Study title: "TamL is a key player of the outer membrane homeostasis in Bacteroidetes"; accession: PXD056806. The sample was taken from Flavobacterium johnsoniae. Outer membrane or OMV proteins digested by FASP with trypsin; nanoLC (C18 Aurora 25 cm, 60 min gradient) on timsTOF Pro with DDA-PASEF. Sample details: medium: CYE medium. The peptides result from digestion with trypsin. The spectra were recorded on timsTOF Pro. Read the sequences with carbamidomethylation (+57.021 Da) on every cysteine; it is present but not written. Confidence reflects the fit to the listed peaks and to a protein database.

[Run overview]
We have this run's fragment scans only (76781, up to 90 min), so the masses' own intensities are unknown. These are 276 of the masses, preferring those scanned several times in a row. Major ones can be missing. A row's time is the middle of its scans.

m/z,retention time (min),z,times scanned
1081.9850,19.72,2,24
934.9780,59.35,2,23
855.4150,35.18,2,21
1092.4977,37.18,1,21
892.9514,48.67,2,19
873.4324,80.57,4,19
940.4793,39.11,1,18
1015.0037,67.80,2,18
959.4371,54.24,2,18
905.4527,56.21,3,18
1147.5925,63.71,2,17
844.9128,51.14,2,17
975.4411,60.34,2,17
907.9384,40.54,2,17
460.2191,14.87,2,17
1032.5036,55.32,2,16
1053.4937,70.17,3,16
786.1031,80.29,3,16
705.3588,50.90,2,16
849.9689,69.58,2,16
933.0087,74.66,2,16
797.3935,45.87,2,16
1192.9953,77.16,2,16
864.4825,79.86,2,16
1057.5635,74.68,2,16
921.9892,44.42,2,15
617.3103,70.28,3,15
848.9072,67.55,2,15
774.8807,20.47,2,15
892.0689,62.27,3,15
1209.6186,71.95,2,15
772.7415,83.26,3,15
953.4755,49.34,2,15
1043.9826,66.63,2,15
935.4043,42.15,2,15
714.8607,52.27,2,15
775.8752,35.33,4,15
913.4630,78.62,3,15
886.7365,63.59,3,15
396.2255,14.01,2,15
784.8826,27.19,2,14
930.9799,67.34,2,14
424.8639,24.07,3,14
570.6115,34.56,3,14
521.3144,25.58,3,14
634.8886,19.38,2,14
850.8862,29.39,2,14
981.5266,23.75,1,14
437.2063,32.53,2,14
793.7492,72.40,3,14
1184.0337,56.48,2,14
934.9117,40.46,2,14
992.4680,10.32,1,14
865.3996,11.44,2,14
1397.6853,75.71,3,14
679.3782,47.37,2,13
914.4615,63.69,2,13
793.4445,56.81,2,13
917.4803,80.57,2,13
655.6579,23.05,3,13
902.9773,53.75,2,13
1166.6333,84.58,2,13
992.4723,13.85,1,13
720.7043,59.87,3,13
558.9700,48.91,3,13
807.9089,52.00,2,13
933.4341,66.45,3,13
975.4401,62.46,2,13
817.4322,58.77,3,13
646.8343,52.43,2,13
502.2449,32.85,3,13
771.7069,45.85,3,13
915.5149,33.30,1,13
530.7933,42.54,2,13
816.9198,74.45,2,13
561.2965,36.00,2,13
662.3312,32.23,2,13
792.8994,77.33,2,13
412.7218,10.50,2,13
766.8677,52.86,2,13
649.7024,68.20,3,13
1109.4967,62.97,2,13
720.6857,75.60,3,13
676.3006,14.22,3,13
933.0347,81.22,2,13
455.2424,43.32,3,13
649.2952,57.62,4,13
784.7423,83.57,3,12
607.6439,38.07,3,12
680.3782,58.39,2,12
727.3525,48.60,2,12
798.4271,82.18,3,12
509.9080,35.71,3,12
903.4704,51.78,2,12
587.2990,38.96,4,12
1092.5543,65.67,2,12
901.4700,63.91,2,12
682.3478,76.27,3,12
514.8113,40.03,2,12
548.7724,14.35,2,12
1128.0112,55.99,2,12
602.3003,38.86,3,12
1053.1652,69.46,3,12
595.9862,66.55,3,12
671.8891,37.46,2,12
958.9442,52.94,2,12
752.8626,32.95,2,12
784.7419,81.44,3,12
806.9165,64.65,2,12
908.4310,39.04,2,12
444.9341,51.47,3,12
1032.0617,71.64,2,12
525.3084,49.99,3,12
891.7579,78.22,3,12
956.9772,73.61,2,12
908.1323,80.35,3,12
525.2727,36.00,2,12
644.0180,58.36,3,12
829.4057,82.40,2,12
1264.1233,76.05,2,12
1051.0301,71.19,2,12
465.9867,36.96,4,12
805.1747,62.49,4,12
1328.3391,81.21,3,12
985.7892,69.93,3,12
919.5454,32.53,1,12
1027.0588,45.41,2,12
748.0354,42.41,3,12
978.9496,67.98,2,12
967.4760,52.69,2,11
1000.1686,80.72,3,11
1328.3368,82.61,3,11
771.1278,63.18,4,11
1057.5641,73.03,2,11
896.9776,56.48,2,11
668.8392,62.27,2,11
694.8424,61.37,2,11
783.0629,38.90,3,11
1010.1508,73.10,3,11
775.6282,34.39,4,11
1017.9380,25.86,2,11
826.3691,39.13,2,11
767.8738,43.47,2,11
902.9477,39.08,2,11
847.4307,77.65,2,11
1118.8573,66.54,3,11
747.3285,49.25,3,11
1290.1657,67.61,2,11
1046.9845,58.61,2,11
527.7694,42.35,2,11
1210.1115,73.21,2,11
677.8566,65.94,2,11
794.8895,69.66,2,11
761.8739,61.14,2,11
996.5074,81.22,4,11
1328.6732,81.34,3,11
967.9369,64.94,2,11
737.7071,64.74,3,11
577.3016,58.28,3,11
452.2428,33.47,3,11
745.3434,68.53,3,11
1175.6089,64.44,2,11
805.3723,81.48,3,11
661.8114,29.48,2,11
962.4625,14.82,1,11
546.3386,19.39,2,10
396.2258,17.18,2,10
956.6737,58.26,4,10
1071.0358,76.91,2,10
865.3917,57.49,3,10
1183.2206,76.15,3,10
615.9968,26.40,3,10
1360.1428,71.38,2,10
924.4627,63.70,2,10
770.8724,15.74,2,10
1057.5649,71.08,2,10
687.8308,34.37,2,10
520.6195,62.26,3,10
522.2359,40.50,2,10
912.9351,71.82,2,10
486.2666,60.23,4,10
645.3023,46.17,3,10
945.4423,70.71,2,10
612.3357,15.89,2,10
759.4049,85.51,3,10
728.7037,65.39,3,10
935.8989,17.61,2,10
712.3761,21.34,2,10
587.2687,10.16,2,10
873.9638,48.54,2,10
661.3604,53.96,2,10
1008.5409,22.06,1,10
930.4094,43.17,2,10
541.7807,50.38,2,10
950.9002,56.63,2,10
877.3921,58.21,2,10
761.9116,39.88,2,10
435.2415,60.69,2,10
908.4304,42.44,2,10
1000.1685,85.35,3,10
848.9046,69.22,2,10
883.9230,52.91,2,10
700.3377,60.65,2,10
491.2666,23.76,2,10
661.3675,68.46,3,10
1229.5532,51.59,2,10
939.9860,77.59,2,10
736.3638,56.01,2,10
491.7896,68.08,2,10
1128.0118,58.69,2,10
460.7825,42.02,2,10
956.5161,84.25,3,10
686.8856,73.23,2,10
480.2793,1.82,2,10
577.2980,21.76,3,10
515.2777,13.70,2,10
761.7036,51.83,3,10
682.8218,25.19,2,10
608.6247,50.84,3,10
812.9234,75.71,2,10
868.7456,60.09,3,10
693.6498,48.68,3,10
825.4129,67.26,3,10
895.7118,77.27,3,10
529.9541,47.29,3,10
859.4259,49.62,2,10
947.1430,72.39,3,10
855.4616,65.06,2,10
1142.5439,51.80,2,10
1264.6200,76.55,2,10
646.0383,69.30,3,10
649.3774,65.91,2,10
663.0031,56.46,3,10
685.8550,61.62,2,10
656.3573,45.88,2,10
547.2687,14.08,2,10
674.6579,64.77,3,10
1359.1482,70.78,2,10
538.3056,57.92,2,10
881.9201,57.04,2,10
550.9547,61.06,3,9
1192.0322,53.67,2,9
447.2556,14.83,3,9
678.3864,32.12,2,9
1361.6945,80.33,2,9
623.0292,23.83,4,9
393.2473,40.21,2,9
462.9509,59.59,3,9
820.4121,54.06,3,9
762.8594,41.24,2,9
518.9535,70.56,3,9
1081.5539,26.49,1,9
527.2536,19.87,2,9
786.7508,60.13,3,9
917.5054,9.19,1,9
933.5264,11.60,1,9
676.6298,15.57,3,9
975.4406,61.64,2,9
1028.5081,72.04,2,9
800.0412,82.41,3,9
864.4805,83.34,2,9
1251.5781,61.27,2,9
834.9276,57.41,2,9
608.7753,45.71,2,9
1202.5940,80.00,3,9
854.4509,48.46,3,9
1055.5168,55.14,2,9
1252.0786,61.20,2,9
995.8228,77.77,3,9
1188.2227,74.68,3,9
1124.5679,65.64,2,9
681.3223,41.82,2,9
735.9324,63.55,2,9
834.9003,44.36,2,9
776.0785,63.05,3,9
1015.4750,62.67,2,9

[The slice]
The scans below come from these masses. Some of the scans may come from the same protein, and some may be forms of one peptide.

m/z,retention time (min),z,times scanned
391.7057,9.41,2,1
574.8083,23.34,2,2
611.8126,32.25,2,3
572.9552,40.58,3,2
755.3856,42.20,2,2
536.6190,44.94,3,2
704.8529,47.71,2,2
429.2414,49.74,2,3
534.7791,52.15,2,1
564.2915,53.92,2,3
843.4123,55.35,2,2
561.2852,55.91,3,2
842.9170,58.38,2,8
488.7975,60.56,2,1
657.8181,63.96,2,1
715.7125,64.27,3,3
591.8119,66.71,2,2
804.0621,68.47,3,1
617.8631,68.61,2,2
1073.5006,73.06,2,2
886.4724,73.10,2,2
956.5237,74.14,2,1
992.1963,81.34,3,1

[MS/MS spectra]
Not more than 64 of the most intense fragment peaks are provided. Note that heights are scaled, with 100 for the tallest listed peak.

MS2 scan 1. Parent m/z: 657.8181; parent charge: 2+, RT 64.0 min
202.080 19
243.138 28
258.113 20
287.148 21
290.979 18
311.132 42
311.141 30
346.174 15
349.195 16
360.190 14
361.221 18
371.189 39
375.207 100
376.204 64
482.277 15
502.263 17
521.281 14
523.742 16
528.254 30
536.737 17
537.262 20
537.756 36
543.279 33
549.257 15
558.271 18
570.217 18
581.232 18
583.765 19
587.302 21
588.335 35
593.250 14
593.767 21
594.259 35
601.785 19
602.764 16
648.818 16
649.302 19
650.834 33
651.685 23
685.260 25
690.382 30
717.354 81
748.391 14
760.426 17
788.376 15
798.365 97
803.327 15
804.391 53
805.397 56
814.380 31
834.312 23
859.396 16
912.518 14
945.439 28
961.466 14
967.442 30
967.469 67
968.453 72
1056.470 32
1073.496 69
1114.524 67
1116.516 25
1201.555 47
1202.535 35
Fragment matches: 375.207 y3 | 717.354 y6 | 804.391 y7 | 967.442 y8 | 1114.524 y9 | 1201.555 y10 | 549.257 y9-17^2+ | 648.818 prec-18^2+ | 649.302 prec-17^2+
Suggested sequence: LSFYSNDLPMK 90%

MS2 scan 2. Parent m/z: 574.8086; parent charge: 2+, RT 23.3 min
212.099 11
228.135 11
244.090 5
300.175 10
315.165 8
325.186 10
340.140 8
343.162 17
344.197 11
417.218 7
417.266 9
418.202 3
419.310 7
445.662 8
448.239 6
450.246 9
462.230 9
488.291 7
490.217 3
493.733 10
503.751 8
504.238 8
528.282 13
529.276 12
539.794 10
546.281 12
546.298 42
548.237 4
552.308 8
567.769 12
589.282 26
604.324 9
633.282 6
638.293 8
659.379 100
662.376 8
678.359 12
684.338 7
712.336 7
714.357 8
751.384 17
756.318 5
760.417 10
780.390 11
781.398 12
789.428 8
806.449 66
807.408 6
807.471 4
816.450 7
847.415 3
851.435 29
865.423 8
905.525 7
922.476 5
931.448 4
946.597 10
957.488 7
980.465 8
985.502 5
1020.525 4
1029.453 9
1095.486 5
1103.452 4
Fragment matches: 546.298 y4 | 659.379 y5 | 806.449 y6 | 905.525 y7 | 244.090 b3 | 343.162 b4 | 528.282 y4-18 | 529.276 y4-17 | 789.428 y6-17 | 714.357 b7-18 | 315.165 a4
Suggested sequence: AGDVFLENRK 90%

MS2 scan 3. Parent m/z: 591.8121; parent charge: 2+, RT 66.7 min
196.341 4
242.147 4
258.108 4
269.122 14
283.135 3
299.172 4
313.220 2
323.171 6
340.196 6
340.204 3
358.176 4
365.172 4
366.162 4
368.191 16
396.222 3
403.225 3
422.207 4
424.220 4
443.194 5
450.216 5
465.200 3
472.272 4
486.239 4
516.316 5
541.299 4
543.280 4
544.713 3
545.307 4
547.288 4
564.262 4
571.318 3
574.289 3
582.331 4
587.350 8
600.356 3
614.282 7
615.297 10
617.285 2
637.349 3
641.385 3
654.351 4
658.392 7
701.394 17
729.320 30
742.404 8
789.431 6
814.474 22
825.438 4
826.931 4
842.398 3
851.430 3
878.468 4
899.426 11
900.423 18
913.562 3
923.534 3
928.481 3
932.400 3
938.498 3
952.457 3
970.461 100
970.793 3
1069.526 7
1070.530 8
Fragment matches: 614.282 y4 | 729.320 y5 | 842.398 y6 | 899.426 y7 | 450.216 y7^2+ | 970.461 y8 | 1069.526 y9 | 952.457 y8-18 | 242.147 int AGL | 1070.530 y9 isotope
Suggested sequence: LVAGLDYFER 99%

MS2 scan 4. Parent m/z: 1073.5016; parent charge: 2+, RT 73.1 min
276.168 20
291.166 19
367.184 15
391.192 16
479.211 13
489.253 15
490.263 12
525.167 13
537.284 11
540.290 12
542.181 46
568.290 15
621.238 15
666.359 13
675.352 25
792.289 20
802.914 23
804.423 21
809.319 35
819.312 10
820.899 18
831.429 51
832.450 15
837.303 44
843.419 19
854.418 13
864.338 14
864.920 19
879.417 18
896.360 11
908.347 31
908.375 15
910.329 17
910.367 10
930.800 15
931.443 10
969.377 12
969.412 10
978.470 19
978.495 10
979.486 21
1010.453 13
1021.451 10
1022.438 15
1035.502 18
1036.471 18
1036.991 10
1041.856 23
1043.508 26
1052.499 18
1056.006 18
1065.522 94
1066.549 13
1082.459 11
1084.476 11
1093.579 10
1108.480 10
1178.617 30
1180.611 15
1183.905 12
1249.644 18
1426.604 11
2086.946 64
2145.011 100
Fragment matches: no ion series assigned
Suggested sequence: not identified

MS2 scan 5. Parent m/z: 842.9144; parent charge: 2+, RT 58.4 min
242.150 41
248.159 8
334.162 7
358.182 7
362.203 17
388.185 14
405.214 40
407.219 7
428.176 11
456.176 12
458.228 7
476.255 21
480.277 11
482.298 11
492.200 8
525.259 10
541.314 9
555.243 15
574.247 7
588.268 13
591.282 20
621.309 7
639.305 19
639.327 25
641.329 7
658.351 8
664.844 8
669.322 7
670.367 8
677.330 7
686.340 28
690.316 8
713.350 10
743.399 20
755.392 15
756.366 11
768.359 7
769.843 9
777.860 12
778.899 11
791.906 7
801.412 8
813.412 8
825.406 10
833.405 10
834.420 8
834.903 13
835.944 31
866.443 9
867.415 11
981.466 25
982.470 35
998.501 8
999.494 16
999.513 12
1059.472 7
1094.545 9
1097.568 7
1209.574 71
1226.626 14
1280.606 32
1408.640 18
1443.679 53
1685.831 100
Fragment matches: 248.159 y2 | 362.203 y3 | 525.259 y4 | 639.305 y5 | 867.415 y7 | 981.466 y8 | 1094.545 y9 | 1209.574 y10 | 1280.606 y11 | 1443.679 y12 | 242.150 b2 | 405.214 b3 | 476.255 b4 | 591.282 b5 | 621.309 y5-18 | 777.860 y13-17^2+ | 388.185 b3-17 | 574.247 b5-17 | 686.340 b6-18
Suggested sequence: LQYADLNDLNYNTK 99%

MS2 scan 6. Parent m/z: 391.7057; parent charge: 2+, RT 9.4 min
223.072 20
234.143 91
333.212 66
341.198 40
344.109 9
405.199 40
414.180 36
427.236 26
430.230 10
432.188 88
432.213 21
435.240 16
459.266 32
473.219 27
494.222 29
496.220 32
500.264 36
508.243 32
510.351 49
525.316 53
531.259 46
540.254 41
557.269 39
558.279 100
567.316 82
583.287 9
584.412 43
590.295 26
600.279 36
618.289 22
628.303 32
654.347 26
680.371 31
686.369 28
Fragment matches: 234.143 y2 | 333.212 y3 | 567.316 y5 | 654.347 y6 | 432.188 b4-18 | 531.259 b5-18 | 618.289 b6-18
Suggested sequence: QSSFVSK 95%

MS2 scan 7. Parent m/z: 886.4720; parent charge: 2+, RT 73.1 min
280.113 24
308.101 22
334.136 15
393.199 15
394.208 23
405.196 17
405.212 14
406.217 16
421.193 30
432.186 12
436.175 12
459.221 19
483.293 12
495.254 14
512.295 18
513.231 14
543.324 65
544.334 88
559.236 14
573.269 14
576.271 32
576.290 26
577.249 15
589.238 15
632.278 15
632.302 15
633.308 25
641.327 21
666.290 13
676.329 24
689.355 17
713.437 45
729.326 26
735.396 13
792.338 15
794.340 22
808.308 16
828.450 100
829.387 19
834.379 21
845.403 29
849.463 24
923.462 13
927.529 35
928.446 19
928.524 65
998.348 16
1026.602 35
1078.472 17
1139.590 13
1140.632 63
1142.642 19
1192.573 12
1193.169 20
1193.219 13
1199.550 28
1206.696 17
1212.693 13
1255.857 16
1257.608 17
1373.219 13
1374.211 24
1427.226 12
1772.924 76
Fragment matches: 543.324 y5 | 713.437 y7 | 828.450 y8 | 927.529 y9 | 1026.602 y10 | 1140.632 y11 | 334.136 b3 | 632.302 b6 | 845.403 b8 | 406.217 y8-17^2+ | 849.463 y16-17^2+ | 729.326 b7-17
Suggested sequence: GFEVQANVVN[Deamidated]GLPGLTR 90%

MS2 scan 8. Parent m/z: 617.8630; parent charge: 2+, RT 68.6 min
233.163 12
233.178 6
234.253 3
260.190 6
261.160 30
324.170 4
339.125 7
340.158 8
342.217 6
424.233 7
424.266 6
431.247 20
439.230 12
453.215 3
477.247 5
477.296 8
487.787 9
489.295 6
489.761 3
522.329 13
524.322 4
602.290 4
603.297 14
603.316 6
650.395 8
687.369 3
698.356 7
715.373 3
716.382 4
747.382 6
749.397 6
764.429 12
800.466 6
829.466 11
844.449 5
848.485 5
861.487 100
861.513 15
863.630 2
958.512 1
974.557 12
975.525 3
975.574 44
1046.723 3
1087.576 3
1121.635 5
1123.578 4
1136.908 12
Fragment matches: 522.329 y4 | 650.395 y5 | 764.429 y6 | 861.487 y7 | 431.247 y7^2+ | 974.557 y8 | 487.787 y8^2+ | 1121.635 y9 | 261.160 b2 | 975.525 b8 | 844.449 y7-17 | 958.512 b8-17 | 233.163 a2 | 439.230 int PNQV | 602.290 int PNQVY | 715.373 int PNQVYI
Suggested sequence: IFLPNQVYIK 99%

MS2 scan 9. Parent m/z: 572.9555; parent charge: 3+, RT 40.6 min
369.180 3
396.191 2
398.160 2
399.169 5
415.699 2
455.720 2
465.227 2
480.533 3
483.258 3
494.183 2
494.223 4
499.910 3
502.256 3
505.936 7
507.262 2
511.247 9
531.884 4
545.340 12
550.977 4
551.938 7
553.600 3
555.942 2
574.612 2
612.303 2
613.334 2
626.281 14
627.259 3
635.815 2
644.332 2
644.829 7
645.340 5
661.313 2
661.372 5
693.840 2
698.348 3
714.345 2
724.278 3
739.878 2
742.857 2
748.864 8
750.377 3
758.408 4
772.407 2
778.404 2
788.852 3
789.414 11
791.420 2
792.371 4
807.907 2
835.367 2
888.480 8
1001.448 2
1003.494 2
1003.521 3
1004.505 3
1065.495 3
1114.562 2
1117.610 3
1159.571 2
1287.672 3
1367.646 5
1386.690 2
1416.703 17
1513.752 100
Fragment matches: 545.340 y4 | 789.414 y6 | 888.480 y7 | 1003.494 y8 | 502.256 y8^2+ | 1287.672 y11 | 644.332 y11^2+ | 1416.703 y12 | 1513.752 y13 | 807.907 y14^2+ | 635.815 y11-17^2+ | 748.864 y13-17^2+ | 626.281 int PEGNID | 644.829 y11^2+ isotope | 1004.505 y8 isotope
Suggested sequence: TTPEGNIDVEDLREK isolated at M+1 90%

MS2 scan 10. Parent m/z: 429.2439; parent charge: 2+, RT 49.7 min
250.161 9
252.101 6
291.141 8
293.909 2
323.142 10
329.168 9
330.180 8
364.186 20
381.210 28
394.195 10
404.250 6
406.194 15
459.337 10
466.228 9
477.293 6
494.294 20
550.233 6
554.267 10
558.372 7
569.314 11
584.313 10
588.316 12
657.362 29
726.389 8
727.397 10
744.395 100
Fragment matches: 381.210 y3 | 494.294 y4 | 657.362 y5 | 744.395 y6 | 364.186 b3 | 726.389 y6-18
Suggested sequence: ISYLFSK 99%

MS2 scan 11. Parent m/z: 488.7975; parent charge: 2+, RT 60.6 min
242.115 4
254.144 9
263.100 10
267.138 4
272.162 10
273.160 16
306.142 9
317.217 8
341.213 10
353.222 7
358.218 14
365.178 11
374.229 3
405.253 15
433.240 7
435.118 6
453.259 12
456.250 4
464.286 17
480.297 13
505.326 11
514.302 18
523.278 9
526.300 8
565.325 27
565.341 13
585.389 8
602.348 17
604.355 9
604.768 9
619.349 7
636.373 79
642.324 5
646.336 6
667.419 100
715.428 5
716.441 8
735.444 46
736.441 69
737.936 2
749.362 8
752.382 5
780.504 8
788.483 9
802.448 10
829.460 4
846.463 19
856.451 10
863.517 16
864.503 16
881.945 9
Fragment matches: 317.217 y3 | 464.286 y4 | 565.341 y5 | 636.373 y6 | 735.444 y7 | 341.213 b3 | 619.349 y6-17 | 846.463 y8-17 | 272.162 int VAT
Suggested sequence: IQVATFLGK 99%

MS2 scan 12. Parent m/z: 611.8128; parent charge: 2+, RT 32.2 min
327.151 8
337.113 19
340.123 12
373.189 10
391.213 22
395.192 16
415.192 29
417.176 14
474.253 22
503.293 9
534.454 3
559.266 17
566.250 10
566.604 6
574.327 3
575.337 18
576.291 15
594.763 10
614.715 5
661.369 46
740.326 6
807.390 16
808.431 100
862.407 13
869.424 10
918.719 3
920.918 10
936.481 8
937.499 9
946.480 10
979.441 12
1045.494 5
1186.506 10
Fragment matches: 503.293 y4 | 574.327 y5 | 661.369 y6 | 808.431 y7 | 936.481 y8 | 576.291 y10^2+ | 415.192 b4 | 373.189 y3-17
Suggested sequence: ATNQFSALSQR 99%

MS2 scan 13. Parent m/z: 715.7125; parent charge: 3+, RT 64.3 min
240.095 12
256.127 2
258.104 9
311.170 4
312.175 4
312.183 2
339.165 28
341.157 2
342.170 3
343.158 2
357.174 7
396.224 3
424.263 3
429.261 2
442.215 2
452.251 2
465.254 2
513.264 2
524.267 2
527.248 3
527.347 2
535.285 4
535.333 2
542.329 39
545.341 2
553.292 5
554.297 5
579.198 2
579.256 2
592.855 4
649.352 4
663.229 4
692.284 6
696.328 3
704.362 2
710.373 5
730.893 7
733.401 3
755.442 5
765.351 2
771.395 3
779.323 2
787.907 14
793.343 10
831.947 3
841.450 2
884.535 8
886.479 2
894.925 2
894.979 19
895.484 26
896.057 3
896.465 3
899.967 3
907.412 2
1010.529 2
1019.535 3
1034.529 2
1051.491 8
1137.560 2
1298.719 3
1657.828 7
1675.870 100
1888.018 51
Fragment matches: 542.329 y5 | 755.442 y7 | 649.352 y12^2+ | 730.893 y13^2+ | 787.907 y14^2+ | 1675.870 y15 | 894.979 y16^2+ | 1888.018 y17 | 258.104 b2 | 357.174 b3 | 1657.828 y15-18 | 886.479 y16-17^2+ | 240.095 b2-18 | 339.165 b3-18 | 452.251 b4-18 | 553.292 b5-18 | 311.170 int NVP | 396.224 int PGIQ | 895.484 y16^2+ isotope
Suggested sequence: EQVITNYDDALKNVPGIQK 90%

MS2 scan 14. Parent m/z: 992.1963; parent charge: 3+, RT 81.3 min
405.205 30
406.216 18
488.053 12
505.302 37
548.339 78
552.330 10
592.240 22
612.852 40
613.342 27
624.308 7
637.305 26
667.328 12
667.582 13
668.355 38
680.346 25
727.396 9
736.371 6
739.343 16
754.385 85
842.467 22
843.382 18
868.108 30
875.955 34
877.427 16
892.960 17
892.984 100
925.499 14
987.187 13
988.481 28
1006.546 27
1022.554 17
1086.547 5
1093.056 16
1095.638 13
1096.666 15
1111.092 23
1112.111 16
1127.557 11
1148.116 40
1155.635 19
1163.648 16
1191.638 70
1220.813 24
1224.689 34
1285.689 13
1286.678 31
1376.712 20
Fragment matches: 1095.638 y10 | 548.339 y10^2+ | 1224.689 y11 | 612.852 y11^2+ | 1111.092 y21^2+ | 1285.689 y24^2+ | 405.205 b3 | 667.328 b5 | 754.385 b6 | 1191.638 b11 | 736.371 b6-18 | 1163.648 a11
Suggested sequence: IYQYVSPIGGIPQGNYEPIVQLVAPMK 60%

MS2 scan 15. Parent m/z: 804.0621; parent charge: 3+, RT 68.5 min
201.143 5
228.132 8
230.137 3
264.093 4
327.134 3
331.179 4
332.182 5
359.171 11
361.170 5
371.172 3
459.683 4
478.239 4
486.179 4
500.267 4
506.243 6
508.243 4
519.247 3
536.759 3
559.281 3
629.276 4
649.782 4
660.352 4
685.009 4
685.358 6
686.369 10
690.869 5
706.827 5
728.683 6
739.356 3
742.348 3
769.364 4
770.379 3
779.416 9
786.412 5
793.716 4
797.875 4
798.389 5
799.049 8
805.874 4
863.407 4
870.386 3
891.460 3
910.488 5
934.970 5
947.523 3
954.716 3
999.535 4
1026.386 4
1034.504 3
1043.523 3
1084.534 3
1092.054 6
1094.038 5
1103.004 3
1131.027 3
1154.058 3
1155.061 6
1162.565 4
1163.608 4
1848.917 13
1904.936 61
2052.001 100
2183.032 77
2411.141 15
Fragment matches: 685.358 y6 | 786.412 y7 | 999.535 y9 | 500.267 y9^2+ | 1162.565 y10 | 1904.936 y18 | 2052.001 y19 | 2183.032 y20 | 228.132 b2 | 359.171 b3 | 506.243 b4 | 863.407 b16^2+ | 331.179 a3 | 798.389 prec-17^3+
Suggested sequence: NLMFGGSGYAHLYNVTPQGEVR 90%

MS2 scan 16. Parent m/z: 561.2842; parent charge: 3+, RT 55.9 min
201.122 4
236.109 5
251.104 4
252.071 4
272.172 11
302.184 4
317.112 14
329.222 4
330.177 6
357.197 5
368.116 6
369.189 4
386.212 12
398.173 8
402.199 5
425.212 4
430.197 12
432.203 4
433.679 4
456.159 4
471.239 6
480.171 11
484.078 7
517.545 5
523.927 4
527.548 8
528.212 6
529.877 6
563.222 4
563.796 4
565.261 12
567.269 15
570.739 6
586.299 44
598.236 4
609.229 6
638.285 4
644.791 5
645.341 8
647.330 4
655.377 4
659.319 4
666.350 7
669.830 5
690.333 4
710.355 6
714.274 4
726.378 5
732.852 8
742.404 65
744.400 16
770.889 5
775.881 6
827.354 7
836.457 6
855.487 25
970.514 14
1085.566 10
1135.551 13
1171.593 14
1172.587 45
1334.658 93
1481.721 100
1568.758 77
Compared with scan 1, the neutral mass is about 367.21 Da heavier. Moved by the same mass: that scan's y3 to 742.404 (y6 here), y7 to 1171.593 (y10 here), y8 to 1334.658 (y11 here), y9 to 1481.721 (y12 here), y10 to 1568.758 (y13 here).
Fragment matches: 272.172 y2 | 386.212 y3 | 645.341 y5 | 742.404 y6 | 855.487 y7 | 970.514 y8 | 1171.593 y10 | 586.299 y10^2+ | 1334.658 y11 | 1481.721 y12 | 1568.758 y13 | 201.122 b2 | 827.354 b7 | 369.189 y3-17 | 659.319 y11-17^2+ | 732.852 y12-17^2+ | 775.881 y13-18^2+ | 330.177 b3-18 | 251.104 int YS | 317.112 int SND | 357.197 int PMK | 398.173 int SFY | 430.197 int SNDL | 471.239 int PMKN | 480.171 int YSND
Suggested sequence: LSFYSNDLPMKNPR 99%

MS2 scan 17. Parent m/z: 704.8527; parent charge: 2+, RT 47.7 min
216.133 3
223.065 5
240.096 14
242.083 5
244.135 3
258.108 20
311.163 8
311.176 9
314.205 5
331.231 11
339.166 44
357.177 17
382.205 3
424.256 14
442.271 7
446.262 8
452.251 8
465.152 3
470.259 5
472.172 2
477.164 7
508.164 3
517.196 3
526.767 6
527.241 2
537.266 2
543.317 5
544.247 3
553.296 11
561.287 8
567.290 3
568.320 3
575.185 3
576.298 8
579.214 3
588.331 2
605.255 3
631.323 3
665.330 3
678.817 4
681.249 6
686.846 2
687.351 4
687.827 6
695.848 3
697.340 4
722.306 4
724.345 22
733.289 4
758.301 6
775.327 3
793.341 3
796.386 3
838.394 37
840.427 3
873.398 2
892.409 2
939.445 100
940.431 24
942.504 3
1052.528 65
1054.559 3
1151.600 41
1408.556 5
Compared with scan 13, the neutral mass is about 736.42 Da lighter. The peaks in common include scan 13's b2 and b3. Shifted by that mass, divided by the ion's charge: that scan's y15 to 939.445 (y8 here), y16^2+ to 526.767 (y9^2+ here), y17 to 1151.600 (y10 here).
Fragment matches: 331.231 y3 | 446.262 y4 | 561.287 y5 | 724.345 y6 | 838.394 y7 | 939.445 y8 | 1052.528 y9 | 526.767 y9^2+ | 1151.600 y10 | 576.298 y10^2+ | 258.108 b2 | 357.177 b3 | 470.259 b4 | 314.205 y3-17 | 567.290 y10-18^2+ | 631.323 y11-18^2+ | 240.096 b2-18 | 339.166 b3-18 | 452.251 b4-18 | 553.296 b5-18 | 695.848 prec-18^2+ | 508.164 int NYDD
Suggested sequence: EQVITNYDDALK 99%

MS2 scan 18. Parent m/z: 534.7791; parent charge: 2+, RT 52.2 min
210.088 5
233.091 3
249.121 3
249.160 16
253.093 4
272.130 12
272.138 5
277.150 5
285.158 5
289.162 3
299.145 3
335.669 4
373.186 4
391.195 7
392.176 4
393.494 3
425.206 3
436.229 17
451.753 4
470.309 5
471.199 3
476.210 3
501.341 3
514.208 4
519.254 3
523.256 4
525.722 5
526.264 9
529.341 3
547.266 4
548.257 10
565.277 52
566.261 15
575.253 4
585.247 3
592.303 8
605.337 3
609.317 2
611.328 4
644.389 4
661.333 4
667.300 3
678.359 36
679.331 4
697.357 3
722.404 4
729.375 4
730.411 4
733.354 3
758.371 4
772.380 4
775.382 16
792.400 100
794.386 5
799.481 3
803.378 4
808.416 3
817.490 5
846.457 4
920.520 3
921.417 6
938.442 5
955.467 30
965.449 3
Fragment matches: 289.162 y2 | 436.229 y3 | 565.277 y4 | 678.359 y5 | 792.400 y6 | 955.467 y7 | 277.150 b2 | 391.195 b3 | 272.138 y2-17 | 547.266 y4-18 | 548.257 y4-17 | 661.333 y5-17 | 775.382 y6-17 | 938.442 y7-17 | 373.186 b3-18 | 249.160 a2 | 526.264 prec-17^2+
Suggested sequence: LYNIEFNR 99%

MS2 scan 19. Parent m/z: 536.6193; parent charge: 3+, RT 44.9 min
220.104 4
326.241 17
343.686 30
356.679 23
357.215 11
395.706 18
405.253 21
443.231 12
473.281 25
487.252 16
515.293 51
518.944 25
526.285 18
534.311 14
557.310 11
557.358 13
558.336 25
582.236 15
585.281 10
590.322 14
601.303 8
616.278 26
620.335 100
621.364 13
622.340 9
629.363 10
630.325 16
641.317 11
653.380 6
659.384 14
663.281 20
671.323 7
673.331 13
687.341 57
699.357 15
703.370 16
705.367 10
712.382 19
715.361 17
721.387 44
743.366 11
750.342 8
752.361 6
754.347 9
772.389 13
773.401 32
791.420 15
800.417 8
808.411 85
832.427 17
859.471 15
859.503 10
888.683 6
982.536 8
Fragment matches: 620.335 y6 | 721.387 y7 | 808.411 y8 | 515.293 b5 | 630.325 b6 | 687.341 b7 | 800.417 b8 | 703.370 y7-18 | 395.706 y8-18^2+ | 601.303 b13-18^2+
Suggested sequence: KAAPFDGLSTSGSITR 90%

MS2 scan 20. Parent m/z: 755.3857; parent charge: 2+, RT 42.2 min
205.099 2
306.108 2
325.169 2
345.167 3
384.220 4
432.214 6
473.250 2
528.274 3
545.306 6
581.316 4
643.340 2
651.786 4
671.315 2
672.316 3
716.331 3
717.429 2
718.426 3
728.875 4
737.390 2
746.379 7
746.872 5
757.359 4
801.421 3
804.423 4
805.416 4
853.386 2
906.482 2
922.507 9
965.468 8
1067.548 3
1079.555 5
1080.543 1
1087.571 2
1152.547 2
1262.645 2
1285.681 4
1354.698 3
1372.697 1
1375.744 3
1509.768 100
Fragment matches: 432.214 y4 | 545.306 y5 | 922.507 y8 | 1285.681 y11 | 643.340 y11^2+ | 1372.697 y12 | 345.167 b6^2+ | 965.468 b8 | 528.274 y5-17 | 804.423 y7-17 | 1067.548 y9-18 | 1354.698 y12-18 | 671.315 b6-18 | 746.379 prec-18^2+ | 746.872 prec-17^2+ | 1509.768 prec
Suggested sequence: HSVTYTYLINNGK 99%

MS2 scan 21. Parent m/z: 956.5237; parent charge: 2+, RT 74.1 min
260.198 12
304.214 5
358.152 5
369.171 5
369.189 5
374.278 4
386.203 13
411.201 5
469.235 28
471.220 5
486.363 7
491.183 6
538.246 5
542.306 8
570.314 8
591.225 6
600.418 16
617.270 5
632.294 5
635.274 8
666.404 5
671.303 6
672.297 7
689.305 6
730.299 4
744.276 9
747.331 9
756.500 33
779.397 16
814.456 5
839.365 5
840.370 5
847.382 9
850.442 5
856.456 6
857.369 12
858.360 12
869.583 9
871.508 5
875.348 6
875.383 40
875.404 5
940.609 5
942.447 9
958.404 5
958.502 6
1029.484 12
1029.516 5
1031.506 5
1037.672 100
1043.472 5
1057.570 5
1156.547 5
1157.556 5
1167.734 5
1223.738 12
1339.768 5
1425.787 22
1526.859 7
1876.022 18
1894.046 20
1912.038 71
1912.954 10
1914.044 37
Fragment matches: 260.198 y2 | 486.363 y4 | 600.418 y5 | 756.500 y7 | 869.583 y8 | 940.609 y9 | 1037.672 y10 | 1223.738 y12 | 1425.787 y14 | 1526.859 y15 | 814.456 y16^2+ | 386.203 b4 | 689.305 b7 | 875.383 b9 | 1043.472 b11 | 1156.547 b12 | 369.171 b4-17 | 469.235 b5-18 | 671.303 b7-18 | 857.369 b9-18 | 858.360 b9-17 | 847.382 a9 | 1912.038 prec | 1157.556 b12 isotope
Suggested sequence: GNITTSDGEPAIGVNIILK 99%

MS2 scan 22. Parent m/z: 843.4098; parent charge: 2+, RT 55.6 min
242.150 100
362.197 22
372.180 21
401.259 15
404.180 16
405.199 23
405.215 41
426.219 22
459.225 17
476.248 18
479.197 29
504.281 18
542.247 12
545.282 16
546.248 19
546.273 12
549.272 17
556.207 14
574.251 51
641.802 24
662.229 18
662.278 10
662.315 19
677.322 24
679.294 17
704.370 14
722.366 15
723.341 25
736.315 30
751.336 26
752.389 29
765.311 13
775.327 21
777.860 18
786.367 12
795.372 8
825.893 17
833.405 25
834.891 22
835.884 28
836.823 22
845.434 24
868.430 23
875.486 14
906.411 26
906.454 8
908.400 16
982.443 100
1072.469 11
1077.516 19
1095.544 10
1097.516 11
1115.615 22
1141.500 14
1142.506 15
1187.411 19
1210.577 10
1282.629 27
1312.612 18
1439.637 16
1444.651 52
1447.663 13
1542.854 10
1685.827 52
Compared with scan 5, this peptide measures about 0.99 Da heavier. Shared peaks include scan 5's b2, b3, b4 and y3. Moved by the same mass: that scan's y8 to 982.443, y9 to 1095.544, y10 to 1210.577, y12 to 1444.651.
Fragment matches: 362.197 y3 | 752.389 y6 | 982.443 y8 | 1095.544 y9 | 1210.577 y10 | 1444.651 y12 | 242.150 b2 | 405.215 b3 | 476.248 b4 | 704.370 b6 | 1077.516 y9-18 | 777.860 y13-18^2+ | 459.225 b4-17 | 574.251 b5-17 | 834.891 prec-17^2+
Suggested sequence: LQYADLN[Deamidated]DLNYNTK 90%

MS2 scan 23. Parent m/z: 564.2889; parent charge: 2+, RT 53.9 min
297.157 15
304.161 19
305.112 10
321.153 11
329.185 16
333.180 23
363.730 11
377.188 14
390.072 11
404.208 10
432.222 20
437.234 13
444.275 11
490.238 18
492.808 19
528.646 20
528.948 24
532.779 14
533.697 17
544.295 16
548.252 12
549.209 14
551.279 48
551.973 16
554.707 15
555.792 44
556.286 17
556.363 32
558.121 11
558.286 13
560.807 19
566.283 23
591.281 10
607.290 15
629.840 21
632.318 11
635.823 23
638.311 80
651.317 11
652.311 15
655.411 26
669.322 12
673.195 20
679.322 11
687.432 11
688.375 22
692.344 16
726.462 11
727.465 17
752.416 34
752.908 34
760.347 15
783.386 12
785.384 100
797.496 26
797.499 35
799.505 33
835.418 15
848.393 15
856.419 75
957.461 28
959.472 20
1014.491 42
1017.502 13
Fragment matches: 333.180 y3 | 404.208 y4 | 551.279 y5 | 638.311 y6 | 785.384 y7 | 856.419 y8 | 957.461 y9 | 1014.491 y10
Suggested sequence: LGTAFSFAGEK 99%

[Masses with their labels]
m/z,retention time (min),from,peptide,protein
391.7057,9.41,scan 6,QSSFVSK,TonB-dependent siderophore receptor (A5FHK9)
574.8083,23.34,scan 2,AGDVFLENRK,Uncharacterized protein (A5FMK1)
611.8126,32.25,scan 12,ATNQFSALSQR,Uncharacterized protein (A5FMK1)
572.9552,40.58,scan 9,TTPEGNIDVEDLREK isolated at M+1,gcvP
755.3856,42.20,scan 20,HSVTYTYLINNGK,Uncharacterized protein (A5FMK1)
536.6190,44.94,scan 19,KAAPFDGLSTSGSITR,Uncharacterized protein (A5FMK1)
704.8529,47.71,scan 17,EQVITNYDDALK,TonB-dependent siderophore receptor (A5FHK9)
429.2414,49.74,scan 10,ISYLFSK,Uncharacterized protein (A5FMK1)
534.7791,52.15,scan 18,LYNIEFNR,Uncharacterized protein (A5FMK1)
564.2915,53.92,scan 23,LGTAFSFAGEK,Uncharacterized protein (A5FMK1)
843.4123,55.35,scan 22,LQYADLN[Deamidated]DLNYNTK,TonB-dependent siderophore receptor (A5FHK9)
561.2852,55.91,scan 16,LSFYSNDLPMKNPR,TonB-dependent siderophore receptor (A5FHK9)
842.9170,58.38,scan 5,LQYADLNDLNYNTK,TonB-dependent siderophore receptor (A5FHK9)
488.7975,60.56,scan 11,IQVATFLGK,Uncharacterized protein (A5FMK1)
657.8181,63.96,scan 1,LSFYSNDLPMK,TonB-dependent siderophore receptor (A5FHK9)
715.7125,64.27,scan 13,EQVITNYDDALKNVPGIQK,TonB-dependent siderophore receptor (A5FHK9)
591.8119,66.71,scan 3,LVAGLDYFER,TonB-dependent siderophore receptor (A5FHK9)
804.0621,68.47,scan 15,NLMFGGSGYAHLYNVTPQGEVR,TonB-dependent siderophore receptor (A5FHK9)
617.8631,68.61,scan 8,IFLPNQVYIK,Uncharacterized protein (A5FMK1)
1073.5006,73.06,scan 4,unknown,-
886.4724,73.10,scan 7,GFEVQANVVN[Deamidated]GLPGLTR,TonB-dependent siderophore receptor (A5FHK9)
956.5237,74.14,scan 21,GNITTSDGEPAIGVNIILK,TonB-dependent siderophore receptor (A5FHK9)
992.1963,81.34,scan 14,IYQYVSPIGGIPQGNYEPIVQLVAPMK (uncertain),"Uncharacterized protein (A5FMK1), if the peptide is right"

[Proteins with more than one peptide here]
- Scans 1, 3, 5, 6, 7, 13, 15, 16, 17, 21 and 22: 10 peptides of TonB-dependent siderophore receptor (Fjoh_2282, A5FHK9). These scans cover residues 36-54, 131-137, 159-177, 196-212, 350-377 and 455-486 of its 809 residues.
- Scans 2, 8, 10, 11, 12, 18, 19, 20 and 23: 9 peptides of Uncharacterized protein (Fjoh_0539, A5FMK1). These scans cover residues 130-145, 214-223, 492-500, 570-577, 692-702, 857-866, 947-959, 1020-1026 and 1054-1064 of its 1143 residues. Scan 14 may belong here too.